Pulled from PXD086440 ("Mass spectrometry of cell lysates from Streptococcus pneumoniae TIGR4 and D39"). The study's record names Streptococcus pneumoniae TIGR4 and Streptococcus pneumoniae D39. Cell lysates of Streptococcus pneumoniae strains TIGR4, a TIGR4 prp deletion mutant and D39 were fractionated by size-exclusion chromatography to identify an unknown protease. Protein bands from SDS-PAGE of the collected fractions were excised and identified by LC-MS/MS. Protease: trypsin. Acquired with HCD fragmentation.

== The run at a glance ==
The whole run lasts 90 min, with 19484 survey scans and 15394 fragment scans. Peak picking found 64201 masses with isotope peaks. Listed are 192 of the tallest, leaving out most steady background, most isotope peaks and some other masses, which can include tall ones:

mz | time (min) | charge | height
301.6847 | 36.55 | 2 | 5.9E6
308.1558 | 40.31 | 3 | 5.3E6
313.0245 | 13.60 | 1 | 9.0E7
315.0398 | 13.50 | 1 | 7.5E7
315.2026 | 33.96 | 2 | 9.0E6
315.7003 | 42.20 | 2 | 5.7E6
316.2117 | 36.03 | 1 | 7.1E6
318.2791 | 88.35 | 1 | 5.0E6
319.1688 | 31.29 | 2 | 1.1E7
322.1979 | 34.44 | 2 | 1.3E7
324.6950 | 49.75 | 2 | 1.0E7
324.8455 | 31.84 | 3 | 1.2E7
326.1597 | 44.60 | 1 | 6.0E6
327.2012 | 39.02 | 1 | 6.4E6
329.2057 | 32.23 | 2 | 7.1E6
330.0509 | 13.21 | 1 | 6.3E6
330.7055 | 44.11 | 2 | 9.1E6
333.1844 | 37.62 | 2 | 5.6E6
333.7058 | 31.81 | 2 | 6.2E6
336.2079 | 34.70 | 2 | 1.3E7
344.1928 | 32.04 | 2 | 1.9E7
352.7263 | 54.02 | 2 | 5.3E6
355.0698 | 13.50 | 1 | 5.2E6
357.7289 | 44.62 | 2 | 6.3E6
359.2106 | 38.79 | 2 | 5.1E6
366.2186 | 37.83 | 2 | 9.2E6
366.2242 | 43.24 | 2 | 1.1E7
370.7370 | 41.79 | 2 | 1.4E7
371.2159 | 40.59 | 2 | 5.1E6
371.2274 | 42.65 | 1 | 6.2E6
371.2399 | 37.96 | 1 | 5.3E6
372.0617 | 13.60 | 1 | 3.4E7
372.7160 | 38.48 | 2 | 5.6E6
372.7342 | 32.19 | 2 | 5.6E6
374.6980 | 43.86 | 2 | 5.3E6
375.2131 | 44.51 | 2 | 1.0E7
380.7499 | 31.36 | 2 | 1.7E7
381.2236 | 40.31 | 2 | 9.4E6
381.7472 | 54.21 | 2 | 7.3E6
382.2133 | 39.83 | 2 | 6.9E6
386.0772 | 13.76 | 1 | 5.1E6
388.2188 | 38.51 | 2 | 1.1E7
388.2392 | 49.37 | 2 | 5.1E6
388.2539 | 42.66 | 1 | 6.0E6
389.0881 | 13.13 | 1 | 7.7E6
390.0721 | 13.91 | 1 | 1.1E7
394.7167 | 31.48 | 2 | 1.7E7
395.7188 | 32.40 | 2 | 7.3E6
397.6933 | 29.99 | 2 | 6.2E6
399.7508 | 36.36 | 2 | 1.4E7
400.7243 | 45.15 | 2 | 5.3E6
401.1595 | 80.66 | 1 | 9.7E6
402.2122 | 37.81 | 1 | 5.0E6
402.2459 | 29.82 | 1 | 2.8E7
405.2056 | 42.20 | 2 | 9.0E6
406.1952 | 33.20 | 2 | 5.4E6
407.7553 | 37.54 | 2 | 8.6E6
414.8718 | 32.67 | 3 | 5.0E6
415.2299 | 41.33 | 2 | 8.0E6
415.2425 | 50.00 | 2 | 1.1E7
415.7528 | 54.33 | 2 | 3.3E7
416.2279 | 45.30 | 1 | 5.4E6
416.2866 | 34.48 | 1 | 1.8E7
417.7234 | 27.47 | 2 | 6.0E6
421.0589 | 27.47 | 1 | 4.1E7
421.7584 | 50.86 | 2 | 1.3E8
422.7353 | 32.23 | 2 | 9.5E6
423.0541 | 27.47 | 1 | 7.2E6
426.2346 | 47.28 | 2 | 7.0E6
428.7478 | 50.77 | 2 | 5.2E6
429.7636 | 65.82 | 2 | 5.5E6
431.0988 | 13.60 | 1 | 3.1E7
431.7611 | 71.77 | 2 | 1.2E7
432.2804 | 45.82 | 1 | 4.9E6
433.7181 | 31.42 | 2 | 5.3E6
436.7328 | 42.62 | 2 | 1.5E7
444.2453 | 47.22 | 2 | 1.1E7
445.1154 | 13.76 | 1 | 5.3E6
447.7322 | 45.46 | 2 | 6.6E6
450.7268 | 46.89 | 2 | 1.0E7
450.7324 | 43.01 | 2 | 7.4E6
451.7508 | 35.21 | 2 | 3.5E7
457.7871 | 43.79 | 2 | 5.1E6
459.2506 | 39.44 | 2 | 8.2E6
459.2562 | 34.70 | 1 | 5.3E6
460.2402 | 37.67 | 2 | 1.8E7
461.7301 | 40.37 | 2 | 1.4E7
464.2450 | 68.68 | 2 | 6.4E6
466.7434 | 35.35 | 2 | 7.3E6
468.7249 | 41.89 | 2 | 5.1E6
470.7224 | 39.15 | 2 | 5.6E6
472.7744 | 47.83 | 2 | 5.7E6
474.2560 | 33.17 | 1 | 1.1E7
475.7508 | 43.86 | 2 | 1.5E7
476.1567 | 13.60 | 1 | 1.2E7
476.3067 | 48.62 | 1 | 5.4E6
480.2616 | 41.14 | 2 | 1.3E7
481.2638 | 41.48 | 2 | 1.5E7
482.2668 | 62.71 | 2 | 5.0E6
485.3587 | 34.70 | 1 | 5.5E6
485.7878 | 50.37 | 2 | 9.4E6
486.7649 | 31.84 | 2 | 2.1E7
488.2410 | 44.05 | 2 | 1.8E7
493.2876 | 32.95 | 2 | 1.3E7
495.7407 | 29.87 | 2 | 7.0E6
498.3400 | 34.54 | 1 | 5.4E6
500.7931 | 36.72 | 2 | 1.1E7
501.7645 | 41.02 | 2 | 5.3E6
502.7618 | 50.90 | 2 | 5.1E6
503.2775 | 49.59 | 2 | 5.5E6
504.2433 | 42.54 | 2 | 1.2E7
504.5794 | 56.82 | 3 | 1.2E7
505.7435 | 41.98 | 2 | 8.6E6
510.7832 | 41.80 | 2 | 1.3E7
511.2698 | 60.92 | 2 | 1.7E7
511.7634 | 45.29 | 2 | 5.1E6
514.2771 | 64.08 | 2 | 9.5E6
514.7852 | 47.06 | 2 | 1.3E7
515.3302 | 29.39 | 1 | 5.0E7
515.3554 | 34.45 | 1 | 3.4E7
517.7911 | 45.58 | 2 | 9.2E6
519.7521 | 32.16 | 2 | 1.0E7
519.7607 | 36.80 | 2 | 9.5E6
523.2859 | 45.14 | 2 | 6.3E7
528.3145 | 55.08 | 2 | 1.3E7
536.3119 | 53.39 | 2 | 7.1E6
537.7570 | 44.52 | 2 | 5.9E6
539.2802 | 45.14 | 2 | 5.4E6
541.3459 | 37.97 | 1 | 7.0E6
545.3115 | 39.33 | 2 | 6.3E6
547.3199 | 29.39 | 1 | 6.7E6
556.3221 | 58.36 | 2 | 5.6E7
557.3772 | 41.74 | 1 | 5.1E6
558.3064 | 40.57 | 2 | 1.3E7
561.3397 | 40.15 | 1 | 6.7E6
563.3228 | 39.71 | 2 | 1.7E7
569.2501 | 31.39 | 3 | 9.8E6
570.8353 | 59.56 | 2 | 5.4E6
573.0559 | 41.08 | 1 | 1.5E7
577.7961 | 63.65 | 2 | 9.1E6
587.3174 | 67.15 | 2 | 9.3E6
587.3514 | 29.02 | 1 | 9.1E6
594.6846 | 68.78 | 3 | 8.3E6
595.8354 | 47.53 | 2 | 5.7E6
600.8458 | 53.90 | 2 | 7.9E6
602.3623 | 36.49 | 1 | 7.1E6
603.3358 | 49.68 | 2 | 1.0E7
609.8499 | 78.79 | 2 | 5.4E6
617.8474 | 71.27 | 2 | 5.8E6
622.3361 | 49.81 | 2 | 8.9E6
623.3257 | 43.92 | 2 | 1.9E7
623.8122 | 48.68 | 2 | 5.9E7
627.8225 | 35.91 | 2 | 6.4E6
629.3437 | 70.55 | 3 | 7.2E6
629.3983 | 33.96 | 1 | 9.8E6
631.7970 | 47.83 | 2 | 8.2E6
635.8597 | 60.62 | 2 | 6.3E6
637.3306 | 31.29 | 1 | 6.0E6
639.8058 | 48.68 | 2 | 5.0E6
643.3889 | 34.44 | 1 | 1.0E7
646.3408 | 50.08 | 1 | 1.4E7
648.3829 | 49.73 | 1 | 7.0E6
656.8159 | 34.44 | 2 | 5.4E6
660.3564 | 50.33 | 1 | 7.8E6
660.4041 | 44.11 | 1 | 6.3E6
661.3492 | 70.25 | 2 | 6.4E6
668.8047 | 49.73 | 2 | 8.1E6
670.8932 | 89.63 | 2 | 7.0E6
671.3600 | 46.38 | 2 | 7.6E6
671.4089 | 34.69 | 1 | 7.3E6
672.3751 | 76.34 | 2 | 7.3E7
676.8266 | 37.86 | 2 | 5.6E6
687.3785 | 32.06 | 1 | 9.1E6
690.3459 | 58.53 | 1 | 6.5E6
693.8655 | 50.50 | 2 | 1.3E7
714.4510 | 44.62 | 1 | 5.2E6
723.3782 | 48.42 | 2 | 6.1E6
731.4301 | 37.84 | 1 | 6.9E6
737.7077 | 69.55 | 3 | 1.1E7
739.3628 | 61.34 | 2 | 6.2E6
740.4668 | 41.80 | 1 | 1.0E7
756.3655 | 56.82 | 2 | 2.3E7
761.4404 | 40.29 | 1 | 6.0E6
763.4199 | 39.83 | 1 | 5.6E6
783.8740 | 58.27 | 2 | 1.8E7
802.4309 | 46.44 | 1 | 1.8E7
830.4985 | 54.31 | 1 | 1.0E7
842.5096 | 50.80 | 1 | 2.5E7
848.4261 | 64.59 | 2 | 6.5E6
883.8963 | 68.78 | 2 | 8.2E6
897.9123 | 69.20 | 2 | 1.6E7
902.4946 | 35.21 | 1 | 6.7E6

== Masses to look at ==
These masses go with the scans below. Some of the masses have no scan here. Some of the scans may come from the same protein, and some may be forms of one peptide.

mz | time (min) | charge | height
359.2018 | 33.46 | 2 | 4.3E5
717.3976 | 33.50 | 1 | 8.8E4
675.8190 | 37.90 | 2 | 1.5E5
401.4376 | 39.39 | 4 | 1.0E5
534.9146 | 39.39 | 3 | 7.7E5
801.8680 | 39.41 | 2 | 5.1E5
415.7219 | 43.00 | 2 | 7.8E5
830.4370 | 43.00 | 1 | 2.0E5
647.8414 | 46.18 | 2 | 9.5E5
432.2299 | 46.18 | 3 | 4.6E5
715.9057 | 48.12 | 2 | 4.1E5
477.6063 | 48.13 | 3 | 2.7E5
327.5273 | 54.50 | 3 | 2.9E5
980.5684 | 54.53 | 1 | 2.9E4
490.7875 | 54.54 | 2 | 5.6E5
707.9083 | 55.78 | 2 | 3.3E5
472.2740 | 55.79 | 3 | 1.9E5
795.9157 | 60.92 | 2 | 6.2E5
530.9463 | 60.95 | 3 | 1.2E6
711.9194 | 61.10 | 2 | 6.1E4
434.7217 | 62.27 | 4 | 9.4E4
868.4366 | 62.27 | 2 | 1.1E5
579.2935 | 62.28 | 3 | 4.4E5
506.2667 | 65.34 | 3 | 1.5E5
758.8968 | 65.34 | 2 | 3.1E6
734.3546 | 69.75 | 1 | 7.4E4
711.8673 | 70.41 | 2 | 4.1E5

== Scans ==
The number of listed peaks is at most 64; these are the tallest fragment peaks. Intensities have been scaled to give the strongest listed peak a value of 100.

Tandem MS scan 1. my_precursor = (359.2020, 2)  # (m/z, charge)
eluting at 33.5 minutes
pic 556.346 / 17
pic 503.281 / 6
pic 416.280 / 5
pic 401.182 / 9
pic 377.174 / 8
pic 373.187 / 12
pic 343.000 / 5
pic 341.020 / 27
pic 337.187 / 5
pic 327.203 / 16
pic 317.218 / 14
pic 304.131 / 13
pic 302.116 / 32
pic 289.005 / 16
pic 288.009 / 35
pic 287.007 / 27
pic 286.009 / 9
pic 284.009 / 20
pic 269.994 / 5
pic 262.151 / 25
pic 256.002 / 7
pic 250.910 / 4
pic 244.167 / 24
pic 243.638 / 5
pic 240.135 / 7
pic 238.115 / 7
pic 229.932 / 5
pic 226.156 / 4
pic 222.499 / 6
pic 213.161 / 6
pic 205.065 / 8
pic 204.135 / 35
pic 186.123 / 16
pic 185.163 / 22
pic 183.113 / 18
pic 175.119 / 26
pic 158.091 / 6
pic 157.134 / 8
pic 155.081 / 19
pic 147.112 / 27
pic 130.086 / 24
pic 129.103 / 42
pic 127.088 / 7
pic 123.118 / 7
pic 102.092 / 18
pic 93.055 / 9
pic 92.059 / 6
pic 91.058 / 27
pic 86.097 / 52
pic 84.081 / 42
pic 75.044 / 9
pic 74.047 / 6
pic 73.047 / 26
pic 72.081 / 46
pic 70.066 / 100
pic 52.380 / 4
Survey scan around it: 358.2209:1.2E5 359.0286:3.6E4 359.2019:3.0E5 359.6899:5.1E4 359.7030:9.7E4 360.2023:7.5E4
Fragment annotation:
147.112 → y1
204.135 → y2
317.218 → y3
416.280 → y4
155.081 → b2
302.116 → b3
401.182 → b4
129.103 → y1-H2O
130.086 → y1-NH3
186.123 → y2-H2O
556.346 → y6-CH4SO
337.187 → b4-CH4SO
127.088 → a2
373.187 → a4
327.203 → p-CH4SO²⁺
304.131 → internal GM[Oxidation]V
70.066 → Imm-P
72.081 → Imm-V
84.081 → Imm-K-NH3
86.097 → Imm-L/I
Top candidate: PGM[Oxidation]VIGK, probability 0.98
From: Small ribosomal subunit protein uS3 (rpsC, Q04MN0)

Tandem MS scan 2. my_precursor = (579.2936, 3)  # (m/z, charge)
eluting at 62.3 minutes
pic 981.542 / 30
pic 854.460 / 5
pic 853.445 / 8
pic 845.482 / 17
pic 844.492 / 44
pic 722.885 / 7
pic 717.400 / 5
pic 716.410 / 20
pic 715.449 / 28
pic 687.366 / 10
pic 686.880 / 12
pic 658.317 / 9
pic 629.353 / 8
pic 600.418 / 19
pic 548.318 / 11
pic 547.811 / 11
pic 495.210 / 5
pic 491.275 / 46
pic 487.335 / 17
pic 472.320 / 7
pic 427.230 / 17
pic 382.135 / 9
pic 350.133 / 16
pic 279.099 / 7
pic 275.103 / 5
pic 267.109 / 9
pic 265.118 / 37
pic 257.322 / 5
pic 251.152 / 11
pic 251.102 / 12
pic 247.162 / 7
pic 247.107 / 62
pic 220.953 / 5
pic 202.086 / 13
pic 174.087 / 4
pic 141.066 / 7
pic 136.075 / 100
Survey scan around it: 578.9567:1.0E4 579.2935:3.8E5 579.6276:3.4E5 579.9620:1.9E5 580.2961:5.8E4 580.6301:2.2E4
Fragment annotation:
487.335 → y4
600.418 → y5
715.449 → y6
844.492 → y7
981.542 → y8
491.275 → y8²⁺
547.811 → y9²⁺
629.353 → y10²⁺
275.103 → b2-H2O
265.118 → a2
251.102 → internal DY-CO
251.152 → internal LH
267.109 → internal HE
279.099 → internal DY
350.133 → internal YAD
382.135 → internal HED
136.075 → Imm-Y
548.318 → y9²⁺+i
Top candidate: EYADYLHEDLAIRK, probability 0.99
From: Small ribosomal subunit protein uS3 (rpsC, Q04MN0)

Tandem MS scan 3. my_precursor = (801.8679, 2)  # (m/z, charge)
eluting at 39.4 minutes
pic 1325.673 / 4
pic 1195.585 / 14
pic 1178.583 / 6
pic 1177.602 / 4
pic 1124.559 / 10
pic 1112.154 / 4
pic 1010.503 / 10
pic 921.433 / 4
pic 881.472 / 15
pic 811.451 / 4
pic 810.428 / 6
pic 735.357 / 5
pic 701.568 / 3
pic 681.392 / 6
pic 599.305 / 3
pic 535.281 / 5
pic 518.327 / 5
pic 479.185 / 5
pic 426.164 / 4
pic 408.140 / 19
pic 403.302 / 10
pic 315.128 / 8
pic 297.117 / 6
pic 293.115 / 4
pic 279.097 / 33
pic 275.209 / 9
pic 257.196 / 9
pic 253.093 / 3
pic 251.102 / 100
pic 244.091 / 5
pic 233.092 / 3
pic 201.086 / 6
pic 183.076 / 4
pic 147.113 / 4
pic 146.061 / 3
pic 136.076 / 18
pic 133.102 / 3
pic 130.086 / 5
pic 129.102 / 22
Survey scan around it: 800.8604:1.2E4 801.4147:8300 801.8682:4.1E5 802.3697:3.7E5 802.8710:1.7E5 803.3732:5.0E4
Fragment annotation:
147.113 → y1
275.209 → y2
403.302 → y3
518.327 → y4
681.392 → y5
810.428 → y6
881.472 → y7
1010.503 → y8
1124.559 → y9
1195.585 → y10
279.097 → b2
408.140 → b3
479.185 → b4
129.102 → y1-H2O
130.086 → y1-NH3
257.196 → y2-H2O
1177.602 → y10-H2O
1178.583 → y10-NH3
735.357 → y12-H2O²⁺
251.102 → a2
183.076 → internal EA-H2O
201.086 → internal EA
244.091 → internal NE
293.115 → internal YE
297.117 → internal EAN-H2O
315.128 → internal EAN
136.076 → Imm-Y
Top candidate: DYEANEAEYDKKK, probability 0.99
From: Fructose-bisphosphate aldolase (fba, P0A4S1)

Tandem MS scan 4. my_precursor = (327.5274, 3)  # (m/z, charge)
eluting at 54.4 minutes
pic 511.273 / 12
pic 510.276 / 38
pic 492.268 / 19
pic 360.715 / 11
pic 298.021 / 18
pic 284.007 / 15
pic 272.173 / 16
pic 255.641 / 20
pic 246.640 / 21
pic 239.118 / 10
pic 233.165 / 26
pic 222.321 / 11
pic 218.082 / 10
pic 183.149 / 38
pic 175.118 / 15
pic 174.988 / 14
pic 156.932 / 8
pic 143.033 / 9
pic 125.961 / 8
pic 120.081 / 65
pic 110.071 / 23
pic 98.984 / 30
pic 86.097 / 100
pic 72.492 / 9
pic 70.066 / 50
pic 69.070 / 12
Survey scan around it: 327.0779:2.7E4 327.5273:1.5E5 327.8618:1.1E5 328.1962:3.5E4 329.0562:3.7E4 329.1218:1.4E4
Fragment annotation:
175.118 → y1
272.173 → y2
510.276 → y4
255.641 → y4²⁺
360.715 → y6²⁺
492.268 → y4-H2O
246.640 → y4-H2O²⁺
233.165 → a2
70.066 → Imm-P
86.097 → Imm-L/I
110.071 → Imm-H
120.081 → Imm-F
Top candidate: IFPIHTPR, probability 0.98
From: Large ribosomal subunit protein bL19 (rplS, Q04K32)

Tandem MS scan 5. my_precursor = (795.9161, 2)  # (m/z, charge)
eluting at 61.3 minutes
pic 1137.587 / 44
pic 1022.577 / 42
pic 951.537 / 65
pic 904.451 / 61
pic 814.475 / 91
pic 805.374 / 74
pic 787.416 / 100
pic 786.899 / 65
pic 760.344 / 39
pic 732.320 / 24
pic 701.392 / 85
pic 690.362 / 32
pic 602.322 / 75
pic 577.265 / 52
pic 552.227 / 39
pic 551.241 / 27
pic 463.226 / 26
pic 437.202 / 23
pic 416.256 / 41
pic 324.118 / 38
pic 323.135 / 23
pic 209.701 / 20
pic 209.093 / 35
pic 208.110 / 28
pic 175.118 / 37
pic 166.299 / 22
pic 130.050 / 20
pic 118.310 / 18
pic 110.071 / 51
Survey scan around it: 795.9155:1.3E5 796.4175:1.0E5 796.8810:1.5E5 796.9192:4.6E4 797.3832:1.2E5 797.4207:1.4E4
Fragment annotation:
175.118 → y1
416.256 → y4
602.322 → y6
701.392 → y7
814.475 → y8
951.537 → y9
1022.577 → y10
1137.587 → y11
208.110 → b2-H2O
209.093 → b2-NH3
323.135 → b3-H2O
324.118 → b3-NH3
437.202 → b4-NH3
551.241 → b5-H2O
552.227 → b5-NH3
786.899 → p-H2O²⁺
787.416 → p-NH3²⁺
110.071 → Imm-H
Top candidate: QPDLDAHLVGEGIAR, probability 0.99
From: Small ribosomal subunit protein uS3 (rpsC, Q04MN0)

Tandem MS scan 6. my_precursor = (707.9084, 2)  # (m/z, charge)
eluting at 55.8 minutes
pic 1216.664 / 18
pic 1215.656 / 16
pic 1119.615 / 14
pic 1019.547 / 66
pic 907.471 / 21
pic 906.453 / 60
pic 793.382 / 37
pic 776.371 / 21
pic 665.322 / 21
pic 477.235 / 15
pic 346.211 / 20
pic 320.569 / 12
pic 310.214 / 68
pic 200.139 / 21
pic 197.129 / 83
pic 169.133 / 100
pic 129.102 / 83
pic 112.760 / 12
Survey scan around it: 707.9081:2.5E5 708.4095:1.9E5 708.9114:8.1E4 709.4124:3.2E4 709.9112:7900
Fragment annotation:
346.211 → y4
665.322 → y7
793.382 → y8
906.453 → y9
1019.547 → y10
1215.656 → y12
200.139 → b2
129.102 → y1-H2O
1216.664 → y12+i
Top candidate: KAPVLIQTSMGAAK, probability 0.90
From: Fructose-bisphosphate aldolase (fba, P0A4S1)

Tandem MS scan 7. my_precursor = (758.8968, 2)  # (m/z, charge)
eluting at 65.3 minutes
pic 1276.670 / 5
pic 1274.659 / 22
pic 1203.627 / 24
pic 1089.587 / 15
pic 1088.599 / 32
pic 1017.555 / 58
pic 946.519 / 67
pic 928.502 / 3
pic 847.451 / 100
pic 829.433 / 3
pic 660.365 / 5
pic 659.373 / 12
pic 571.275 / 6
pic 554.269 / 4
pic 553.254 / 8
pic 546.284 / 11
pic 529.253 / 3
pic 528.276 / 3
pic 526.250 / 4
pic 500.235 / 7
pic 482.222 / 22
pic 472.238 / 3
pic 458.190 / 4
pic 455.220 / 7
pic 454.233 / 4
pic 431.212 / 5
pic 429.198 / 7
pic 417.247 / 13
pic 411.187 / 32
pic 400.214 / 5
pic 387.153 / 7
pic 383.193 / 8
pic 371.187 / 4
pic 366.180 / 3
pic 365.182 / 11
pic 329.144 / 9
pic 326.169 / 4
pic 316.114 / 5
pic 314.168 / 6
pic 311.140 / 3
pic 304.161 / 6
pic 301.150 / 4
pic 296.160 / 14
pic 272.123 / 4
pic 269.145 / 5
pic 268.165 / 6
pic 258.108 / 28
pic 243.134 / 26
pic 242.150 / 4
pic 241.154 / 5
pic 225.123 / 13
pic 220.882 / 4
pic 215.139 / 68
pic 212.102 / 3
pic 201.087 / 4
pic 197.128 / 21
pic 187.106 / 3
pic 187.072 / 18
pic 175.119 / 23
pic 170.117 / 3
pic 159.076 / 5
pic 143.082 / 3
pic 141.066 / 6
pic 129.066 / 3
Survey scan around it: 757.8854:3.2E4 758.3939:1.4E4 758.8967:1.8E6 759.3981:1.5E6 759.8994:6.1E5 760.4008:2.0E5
Fragment annotation:
175.119 → y1
304.161 → y2
417.247 → y3
546.284 → y4
659.373 → y5
847.451 → y7
946.519 → y8
1017.555 → y9
1088.599 → y10
1203.627 → y11
1274.659 → y12
243.134 → b2
314.168 → b3
429.198 → b4
500.235 → b5
571.275 → b6
528.276 → y4-H2O
829.433 → y7-H2O
928.502 → y8-H2O
225.123 → b2-H2O
296.160 → b3-H2O
411.187 → b4-H2O
482.222 → b5-H2O
215.139 → a2
472.238 → a5
143.082 → internal AA
159.076 → internal AD-CO
187.072 → internal AD
187.106 → internal VS
242.150 → internal AAV
258.108 → internal ADA
329.144 → internal ADAA
431.212 → internal STIE
Top candidate: ELADAAVSTIEIER, probability 0.99
From: Small ribosomal subunit protein uS3 (rpsC, Q04MN0)

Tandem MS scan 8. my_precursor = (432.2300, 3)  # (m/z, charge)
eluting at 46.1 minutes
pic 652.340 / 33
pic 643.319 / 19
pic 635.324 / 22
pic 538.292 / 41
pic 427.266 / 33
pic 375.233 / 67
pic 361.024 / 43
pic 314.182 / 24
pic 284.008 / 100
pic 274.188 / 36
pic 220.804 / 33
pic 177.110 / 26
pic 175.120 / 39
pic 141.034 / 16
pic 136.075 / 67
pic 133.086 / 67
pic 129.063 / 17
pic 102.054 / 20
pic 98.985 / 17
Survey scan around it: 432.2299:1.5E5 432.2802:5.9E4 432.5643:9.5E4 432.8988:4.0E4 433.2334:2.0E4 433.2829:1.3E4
Fragment annotation:
175.120 → y1
274.188 → y2
375.233 → y3
538.292 → y4
652.340 → y5
314.182 → b4
427.266 → b5
635.324 → y5-NH3
102.054 → Imm-E
136.075 → Imm-Y
Top candidate: KGAGISENYTVR, probability 0.99
From: Large ribosomal subunit protein bL19 (rplS, Q04K32)

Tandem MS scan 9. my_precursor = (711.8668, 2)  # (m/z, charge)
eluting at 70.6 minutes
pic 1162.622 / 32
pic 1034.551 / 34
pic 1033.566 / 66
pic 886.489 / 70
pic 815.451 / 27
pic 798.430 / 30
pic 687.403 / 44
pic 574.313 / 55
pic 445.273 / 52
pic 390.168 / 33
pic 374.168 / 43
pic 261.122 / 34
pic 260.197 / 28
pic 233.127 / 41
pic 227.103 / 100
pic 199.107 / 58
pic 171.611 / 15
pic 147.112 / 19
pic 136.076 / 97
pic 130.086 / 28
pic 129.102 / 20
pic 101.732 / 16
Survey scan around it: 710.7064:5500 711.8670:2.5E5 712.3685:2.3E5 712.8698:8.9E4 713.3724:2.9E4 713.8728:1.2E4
Fragment annotation:
147.112 → y1
260.197 → y2
445.273 → y4
574.313 → y5
687.403 → y6
815.451 → y7
886.489 → y8
1033.566 → y9
1162.622 → y10
261.122 → b2
390.168 → b3
129.102 → y1-H2O
130.086 → y1-NH3
798.430 → y7-NH3
233.127 → a2
199.107 → internal PE-CO
227.103 → internal PE
374.168 → internal PEF
136.076 → Imm-Y
Top candidate: YPEFAQLEGQLK, probability 0.99
From: ATP-dependent 6-phosphofructokinase (pfkA, Q04L24)

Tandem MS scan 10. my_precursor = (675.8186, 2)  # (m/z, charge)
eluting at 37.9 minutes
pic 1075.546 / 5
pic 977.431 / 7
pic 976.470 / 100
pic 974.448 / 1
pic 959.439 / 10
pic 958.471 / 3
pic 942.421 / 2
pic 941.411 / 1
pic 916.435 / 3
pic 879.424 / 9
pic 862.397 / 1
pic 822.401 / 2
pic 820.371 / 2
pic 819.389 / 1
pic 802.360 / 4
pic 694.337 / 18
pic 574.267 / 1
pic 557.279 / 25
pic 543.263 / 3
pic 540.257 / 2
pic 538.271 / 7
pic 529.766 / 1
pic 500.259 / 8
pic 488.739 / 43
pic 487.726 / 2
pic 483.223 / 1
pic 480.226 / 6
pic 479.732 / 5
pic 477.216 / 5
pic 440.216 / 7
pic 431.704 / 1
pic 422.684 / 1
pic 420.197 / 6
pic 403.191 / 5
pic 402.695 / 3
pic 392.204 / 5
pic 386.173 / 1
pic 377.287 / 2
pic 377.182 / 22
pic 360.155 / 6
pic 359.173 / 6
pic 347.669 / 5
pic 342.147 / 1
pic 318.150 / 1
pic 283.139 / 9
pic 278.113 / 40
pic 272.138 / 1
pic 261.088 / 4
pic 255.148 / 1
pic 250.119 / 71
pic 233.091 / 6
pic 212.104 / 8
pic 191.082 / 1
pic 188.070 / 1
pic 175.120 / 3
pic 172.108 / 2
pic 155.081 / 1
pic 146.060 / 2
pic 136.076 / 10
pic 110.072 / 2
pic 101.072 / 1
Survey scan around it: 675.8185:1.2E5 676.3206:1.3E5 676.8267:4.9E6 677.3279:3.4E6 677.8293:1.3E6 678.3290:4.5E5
Fragment annotation: none made
Top candidate: no confident match

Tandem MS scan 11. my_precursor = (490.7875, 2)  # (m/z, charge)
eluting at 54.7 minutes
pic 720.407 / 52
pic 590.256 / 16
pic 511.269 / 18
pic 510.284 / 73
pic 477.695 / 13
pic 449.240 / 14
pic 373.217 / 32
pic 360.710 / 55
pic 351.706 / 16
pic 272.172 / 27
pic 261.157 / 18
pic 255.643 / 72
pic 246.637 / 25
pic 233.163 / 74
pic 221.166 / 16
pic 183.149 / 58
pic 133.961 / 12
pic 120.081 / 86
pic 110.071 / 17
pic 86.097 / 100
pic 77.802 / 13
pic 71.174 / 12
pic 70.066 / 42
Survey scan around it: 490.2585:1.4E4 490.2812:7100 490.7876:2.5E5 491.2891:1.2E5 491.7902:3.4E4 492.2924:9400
The same neutral mass as scan 4, at another charge and at about the same time. Shared peaks include that scan's y2, y4, y4²⁺ and y6²⁺.
Fragment annotation:
272.172 → y2
373.217 → y3
510.284 → y4
255.643 → y4²⁺
720.407 → y6
360.710 → y6²⁺
261.157 → b2
246.637 → y4-H2O²⁺
351.706 → y6-H2O²⁺
233.163 → a2
70.066 → Imm-P
86.097 → Imm-L/I
110.071 → Imm-H
120.081 → Imm-F
Top candidate: IFPIHTPR, probability 0.98
From: Large ribosomal subunit protein bL19 (rplS, Q04K32)

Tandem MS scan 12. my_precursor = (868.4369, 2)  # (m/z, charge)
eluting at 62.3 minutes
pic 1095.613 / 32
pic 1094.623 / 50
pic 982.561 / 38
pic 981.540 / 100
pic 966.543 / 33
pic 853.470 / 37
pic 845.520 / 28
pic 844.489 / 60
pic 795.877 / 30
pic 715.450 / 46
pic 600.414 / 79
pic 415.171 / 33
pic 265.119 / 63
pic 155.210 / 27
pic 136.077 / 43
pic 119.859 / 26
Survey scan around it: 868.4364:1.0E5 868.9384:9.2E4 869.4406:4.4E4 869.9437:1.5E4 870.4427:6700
Same neutral mass as scan 2, at another charge and at about the same time. Shared peaks include scan 2's y5, y7 and y8.
Fragment annotation:
600.414 → y5
844.489 → y7
981.540 → y8
1094.623 → y9
265.119 → a2
136.077 → Imm-Y
Top candidate: EYADYLHEDLAIRK, probability 0.90
From: Small ribosomal subunit protein uS3 (rpsC, Q04MN0)

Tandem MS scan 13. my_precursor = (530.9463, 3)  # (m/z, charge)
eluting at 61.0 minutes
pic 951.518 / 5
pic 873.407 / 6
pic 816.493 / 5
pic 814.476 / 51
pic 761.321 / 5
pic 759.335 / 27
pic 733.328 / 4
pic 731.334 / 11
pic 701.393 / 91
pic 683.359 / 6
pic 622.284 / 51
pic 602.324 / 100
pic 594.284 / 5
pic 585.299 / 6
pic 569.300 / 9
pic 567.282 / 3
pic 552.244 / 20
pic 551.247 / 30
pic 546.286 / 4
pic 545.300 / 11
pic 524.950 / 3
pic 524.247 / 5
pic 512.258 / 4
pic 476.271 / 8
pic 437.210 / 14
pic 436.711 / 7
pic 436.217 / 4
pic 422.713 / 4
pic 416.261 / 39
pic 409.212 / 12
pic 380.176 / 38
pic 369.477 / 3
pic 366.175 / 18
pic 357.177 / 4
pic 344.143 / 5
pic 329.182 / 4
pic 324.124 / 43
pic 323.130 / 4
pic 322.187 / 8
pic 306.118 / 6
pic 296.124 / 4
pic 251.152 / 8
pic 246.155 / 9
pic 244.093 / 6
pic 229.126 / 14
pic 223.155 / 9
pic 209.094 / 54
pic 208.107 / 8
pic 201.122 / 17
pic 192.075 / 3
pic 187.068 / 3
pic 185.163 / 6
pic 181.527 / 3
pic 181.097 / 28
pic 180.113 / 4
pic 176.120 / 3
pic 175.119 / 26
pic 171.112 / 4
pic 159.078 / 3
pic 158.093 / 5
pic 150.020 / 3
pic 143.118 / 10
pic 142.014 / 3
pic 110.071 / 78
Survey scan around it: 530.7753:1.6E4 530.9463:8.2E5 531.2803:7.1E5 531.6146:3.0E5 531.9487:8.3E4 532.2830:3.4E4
The same neutral mass as scan 5, in a different charge state and at about the same time. Recurring here: scan 5's y1, y4, y6, y7 and y8.
Fragment annotation:
175.119 → y1
246.155 → y2
416.261 → y4
545.300 → y5
602.324 → y6
701.393 → y7
814.476 → y8
476.271 → y9²⁺
569.300 → y11²⁺
683.359 → y13²⁺
158.093 → y1-NH3
229.126 → y2-NH3
585.299 → y6-NH3
208.107 → b2-H2O
209.094 → b2-NH3
436.217 → b4-H2O
551.247 → b5-H2O
622.284 → b6-H2O
759.335 → b7-H2O
380.176 → b7-H2O²⁺
873.407 → b8-NH3
436.711 → b8-H2O²⁺
143.118 → internal GI-CO
171.112 → internal GI
223.155 → internal HL-CO
244.093 → internal GEG
251.152 → internal HL
322.187 → internal AHL
344.143 → internal DLD
357.177 → internal GEGI
437.210 → internal LDAH
110.071 → Imm-H
Top candidate: QPDLDAHLVGEGIAR, probability 0.99
From: Small ribosomal subunit protein uS3 (rpsC, Q04MN0)

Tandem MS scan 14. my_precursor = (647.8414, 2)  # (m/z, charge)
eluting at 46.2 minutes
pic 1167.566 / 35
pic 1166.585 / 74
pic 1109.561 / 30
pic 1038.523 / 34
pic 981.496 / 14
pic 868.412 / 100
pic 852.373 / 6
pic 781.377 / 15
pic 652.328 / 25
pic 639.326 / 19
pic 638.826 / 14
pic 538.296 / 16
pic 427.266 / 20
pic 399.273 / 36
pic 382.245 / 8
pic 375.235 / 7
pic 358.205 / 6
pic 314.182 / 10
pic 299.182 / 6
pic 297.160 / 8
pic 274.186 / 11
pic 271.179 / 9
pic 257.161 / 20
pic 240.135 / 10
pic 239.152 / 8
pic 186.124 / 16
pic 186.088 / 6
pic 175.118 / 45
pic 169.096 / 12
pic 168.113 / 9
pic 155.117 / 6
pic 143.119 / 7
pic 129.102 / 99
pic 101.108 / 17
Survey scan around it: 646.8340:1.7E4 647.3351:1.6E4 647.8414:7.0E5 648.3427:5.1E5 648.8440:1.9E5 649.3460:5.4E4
Same neutral mass as scan 8, at another charge and at about the same time. Recurring here: scan 8's b4, b5, y1, y2, y3 and y4.
Fragment annotation:
175.118 → y1
274.186 → y2
375.235 → y3
538.296 → y4
781.377 → y6
868.412 → y7
981.496 → y8
1038.523 → y9
1109.561 → y10
1166.585 → y11
186.124 → b2
257.161 → b3
314.182 → b4
427.266 → b5
358.205 → y3-NH3
168.113 → b2-H2O
169.096 → b2-NH3
239.152 → b3-H2O
240.135 → b3-NH3
297.160 → b4-NH3
101.108 → a1
399.273 → a5
638.826 → p-H2O²⁺
639.326 → p-NH3²⁺
186.088 → internal GAG
Top candidate: KGAGISENYTVR, probability 0.99
From: Large ribosomal subunit protein bL19 (rplS, Q04K32)

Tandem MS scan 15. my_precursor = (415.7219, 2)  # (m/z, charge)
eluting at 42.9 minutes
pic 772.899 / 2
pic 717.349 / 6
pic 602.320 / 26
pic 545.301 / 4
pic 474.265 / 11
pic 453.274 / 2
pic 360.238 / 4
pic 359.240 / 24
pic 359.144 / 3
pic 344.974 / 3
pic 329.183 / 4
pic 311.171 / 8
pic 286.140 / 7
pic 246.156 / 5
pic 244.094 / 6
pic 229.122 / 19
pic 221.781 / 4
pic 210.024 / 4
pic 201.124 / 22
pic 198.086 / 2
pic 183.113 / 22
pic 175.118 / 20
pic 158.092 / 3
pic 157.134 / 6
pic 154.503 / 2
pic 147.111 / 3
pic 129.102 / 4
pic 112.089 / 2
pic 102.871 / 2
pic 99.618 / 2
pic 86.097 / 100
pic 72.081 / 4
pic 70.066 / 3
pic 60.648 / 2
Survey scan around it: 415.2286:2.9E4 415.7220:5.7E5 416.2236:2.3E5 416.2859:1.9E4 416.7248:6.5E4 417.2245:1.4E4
Fragment annotation:
175.118 → y1
246.156 → y2
359.240 → y3
474.265 → y4
545.301 → y5
602.320 → y6
717.349 → y7
286.140 → b3
158.092 → y1-NH3
201.124 → a2
244.094 → internal N[Deamidated]GA
86.097 → Imm-L/I
Top candidate: LN[Deamidated]GADIAR, probability 0.99
From: Small ribosomal subunit protein uS3 (rpsC, Q04MN0)

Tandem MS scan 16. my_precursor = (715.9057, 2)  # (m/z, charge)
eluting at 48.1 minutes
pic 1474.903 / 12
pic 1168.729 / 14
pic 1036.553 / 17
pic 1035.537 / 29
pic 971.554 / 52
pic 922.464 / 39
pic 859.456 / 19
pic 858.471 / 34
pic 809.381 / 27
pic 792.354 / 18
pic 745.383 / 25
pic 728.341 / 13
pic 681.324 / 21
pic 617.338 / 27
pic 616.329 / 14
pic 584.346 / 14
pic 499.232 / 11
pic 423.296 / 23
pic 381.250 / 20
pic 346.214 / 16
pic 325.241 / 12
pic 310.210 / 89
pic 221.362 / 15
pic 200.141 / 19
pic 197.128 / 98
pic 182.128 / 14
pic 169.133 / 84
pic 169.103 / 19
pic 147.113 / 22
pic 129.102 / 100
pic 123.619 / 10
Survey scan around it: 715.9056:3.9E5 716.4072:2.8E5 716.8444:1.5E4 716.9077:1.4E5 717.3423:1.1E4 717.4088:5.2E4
Relative to scan 6, the neutral mass is about 15.99 Da heavier. The peaks in common include scan 6's b2 and y4. Moved by the same mass: that scan's y7 to 681.324, y8 to 809.381, y9 to 922.464, y10 to 1035.537.
Fragment annotation:
147.113 → y1
346.214 → y4
681.324 → y7
809.381 → y8
922.464 → y9
1035.537 → y10
616.329 → y12²⁺
200.141 → b2
129.102 → y1-H2O
745.383 → y8-CH4SO
792.354 → y8-NH3
858.471 → y9-CH4SO
971.554 → y10-CH4SO
182.128 → b2-H2O
310.210 → internal PVL
381.250 → internal APVL
423.296 → internal PVLI
Top candidate: KAPVLIQTSM[Oxidation]GAAK, probability 0.99
From: Fructose-bisphosphate aldolase (fba, P0A4S1)

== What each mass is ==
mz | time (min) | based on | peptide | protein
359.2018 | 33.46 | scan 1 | PGM[Oxidation]VIGK | rpsC
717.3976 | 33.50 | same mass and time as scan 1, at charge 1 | PGM[Oxidation]VIGK | rpsC
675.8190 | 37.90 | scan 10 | unknown | -
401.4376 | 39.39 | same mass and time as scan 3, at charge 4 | DYEANEAEYDKKK | fba
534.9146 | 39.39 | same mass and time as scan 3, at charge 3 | DYEANEAEYDKKK | fba
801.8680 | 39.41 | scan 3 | DYEANEAEYDKKK | fba
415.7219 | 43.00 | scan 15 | LN[Deamidated]GADIAR | rpsC
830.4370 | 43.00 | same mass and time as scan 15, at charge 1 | LN[Deamidated]GADIAR | rpsC
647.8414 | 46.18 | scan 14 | KGAGISENYTVR | rplS
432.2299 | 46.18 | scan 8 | KGAGISENYTVR | rplS
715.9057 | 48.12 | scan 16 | KAPVLIQTSM[Oxidation]GAAK | fba
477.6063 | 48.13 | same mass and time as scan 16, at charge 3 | KAPVLIQTSM[Oxidation]GAAK | fba
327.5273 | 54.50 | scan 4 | IFPIHTPR | rplS
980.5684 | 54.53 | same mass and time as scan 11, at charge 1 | IFPIHTPR | rplS
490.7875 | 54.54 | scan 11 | IFPIHTPR | rplS
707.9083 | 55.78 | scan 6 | KAPVLIQTSMGAAK | fba
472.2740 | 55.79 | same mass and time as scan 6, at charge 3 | KAPVLIQTSMGAAK | fba
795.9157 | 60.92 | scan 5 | QPDLDAHLVGEGIAR | rpsC
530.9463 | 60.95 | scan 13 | QPDLDAHLVGEGIAR | rpsC
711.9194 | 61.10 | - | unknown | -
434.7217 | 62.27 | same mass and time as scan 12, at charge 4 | EYADYLHEDLAIRK | rpsC
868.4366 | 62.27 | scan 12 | EYADYLHEDLAIRK | rpsC
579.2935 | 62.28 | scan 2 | EYADYLHEDLAIRK | rpsC
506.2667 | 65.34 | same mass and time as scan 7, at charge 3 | ELADAAVSTIEIER | rpsC
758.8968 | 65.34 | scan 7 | ELADAAVSTIEIER | rpsC
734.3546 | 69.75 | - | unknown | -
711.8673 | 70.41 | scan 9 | YPEFAQLEGQLK | pfkA

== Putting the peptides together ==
- Scans 1, 2, 5, 7, 12, 13 and 15: 5 peptides of Small ribosomal subunit protein uS3 (rpsC, Q04MN0). These scans cover residues 27-40, 45-58, 72-78, 107-121 and 156-163 of its 217 residues.
- Scans 3, 6 and 16: 2 peptides of Fructose-bisphosphate aldolase (fba, P0A4S1). These scans cover residues 42-55 and 249-261 of its 293 residues.
- Scans 4, 8, 11 and 14: 2 peptides of Large ribosomal subunit protein bL19 (rplS, Q04K32). These scans cover residues 51-62 and 73-80 of its 115 residues.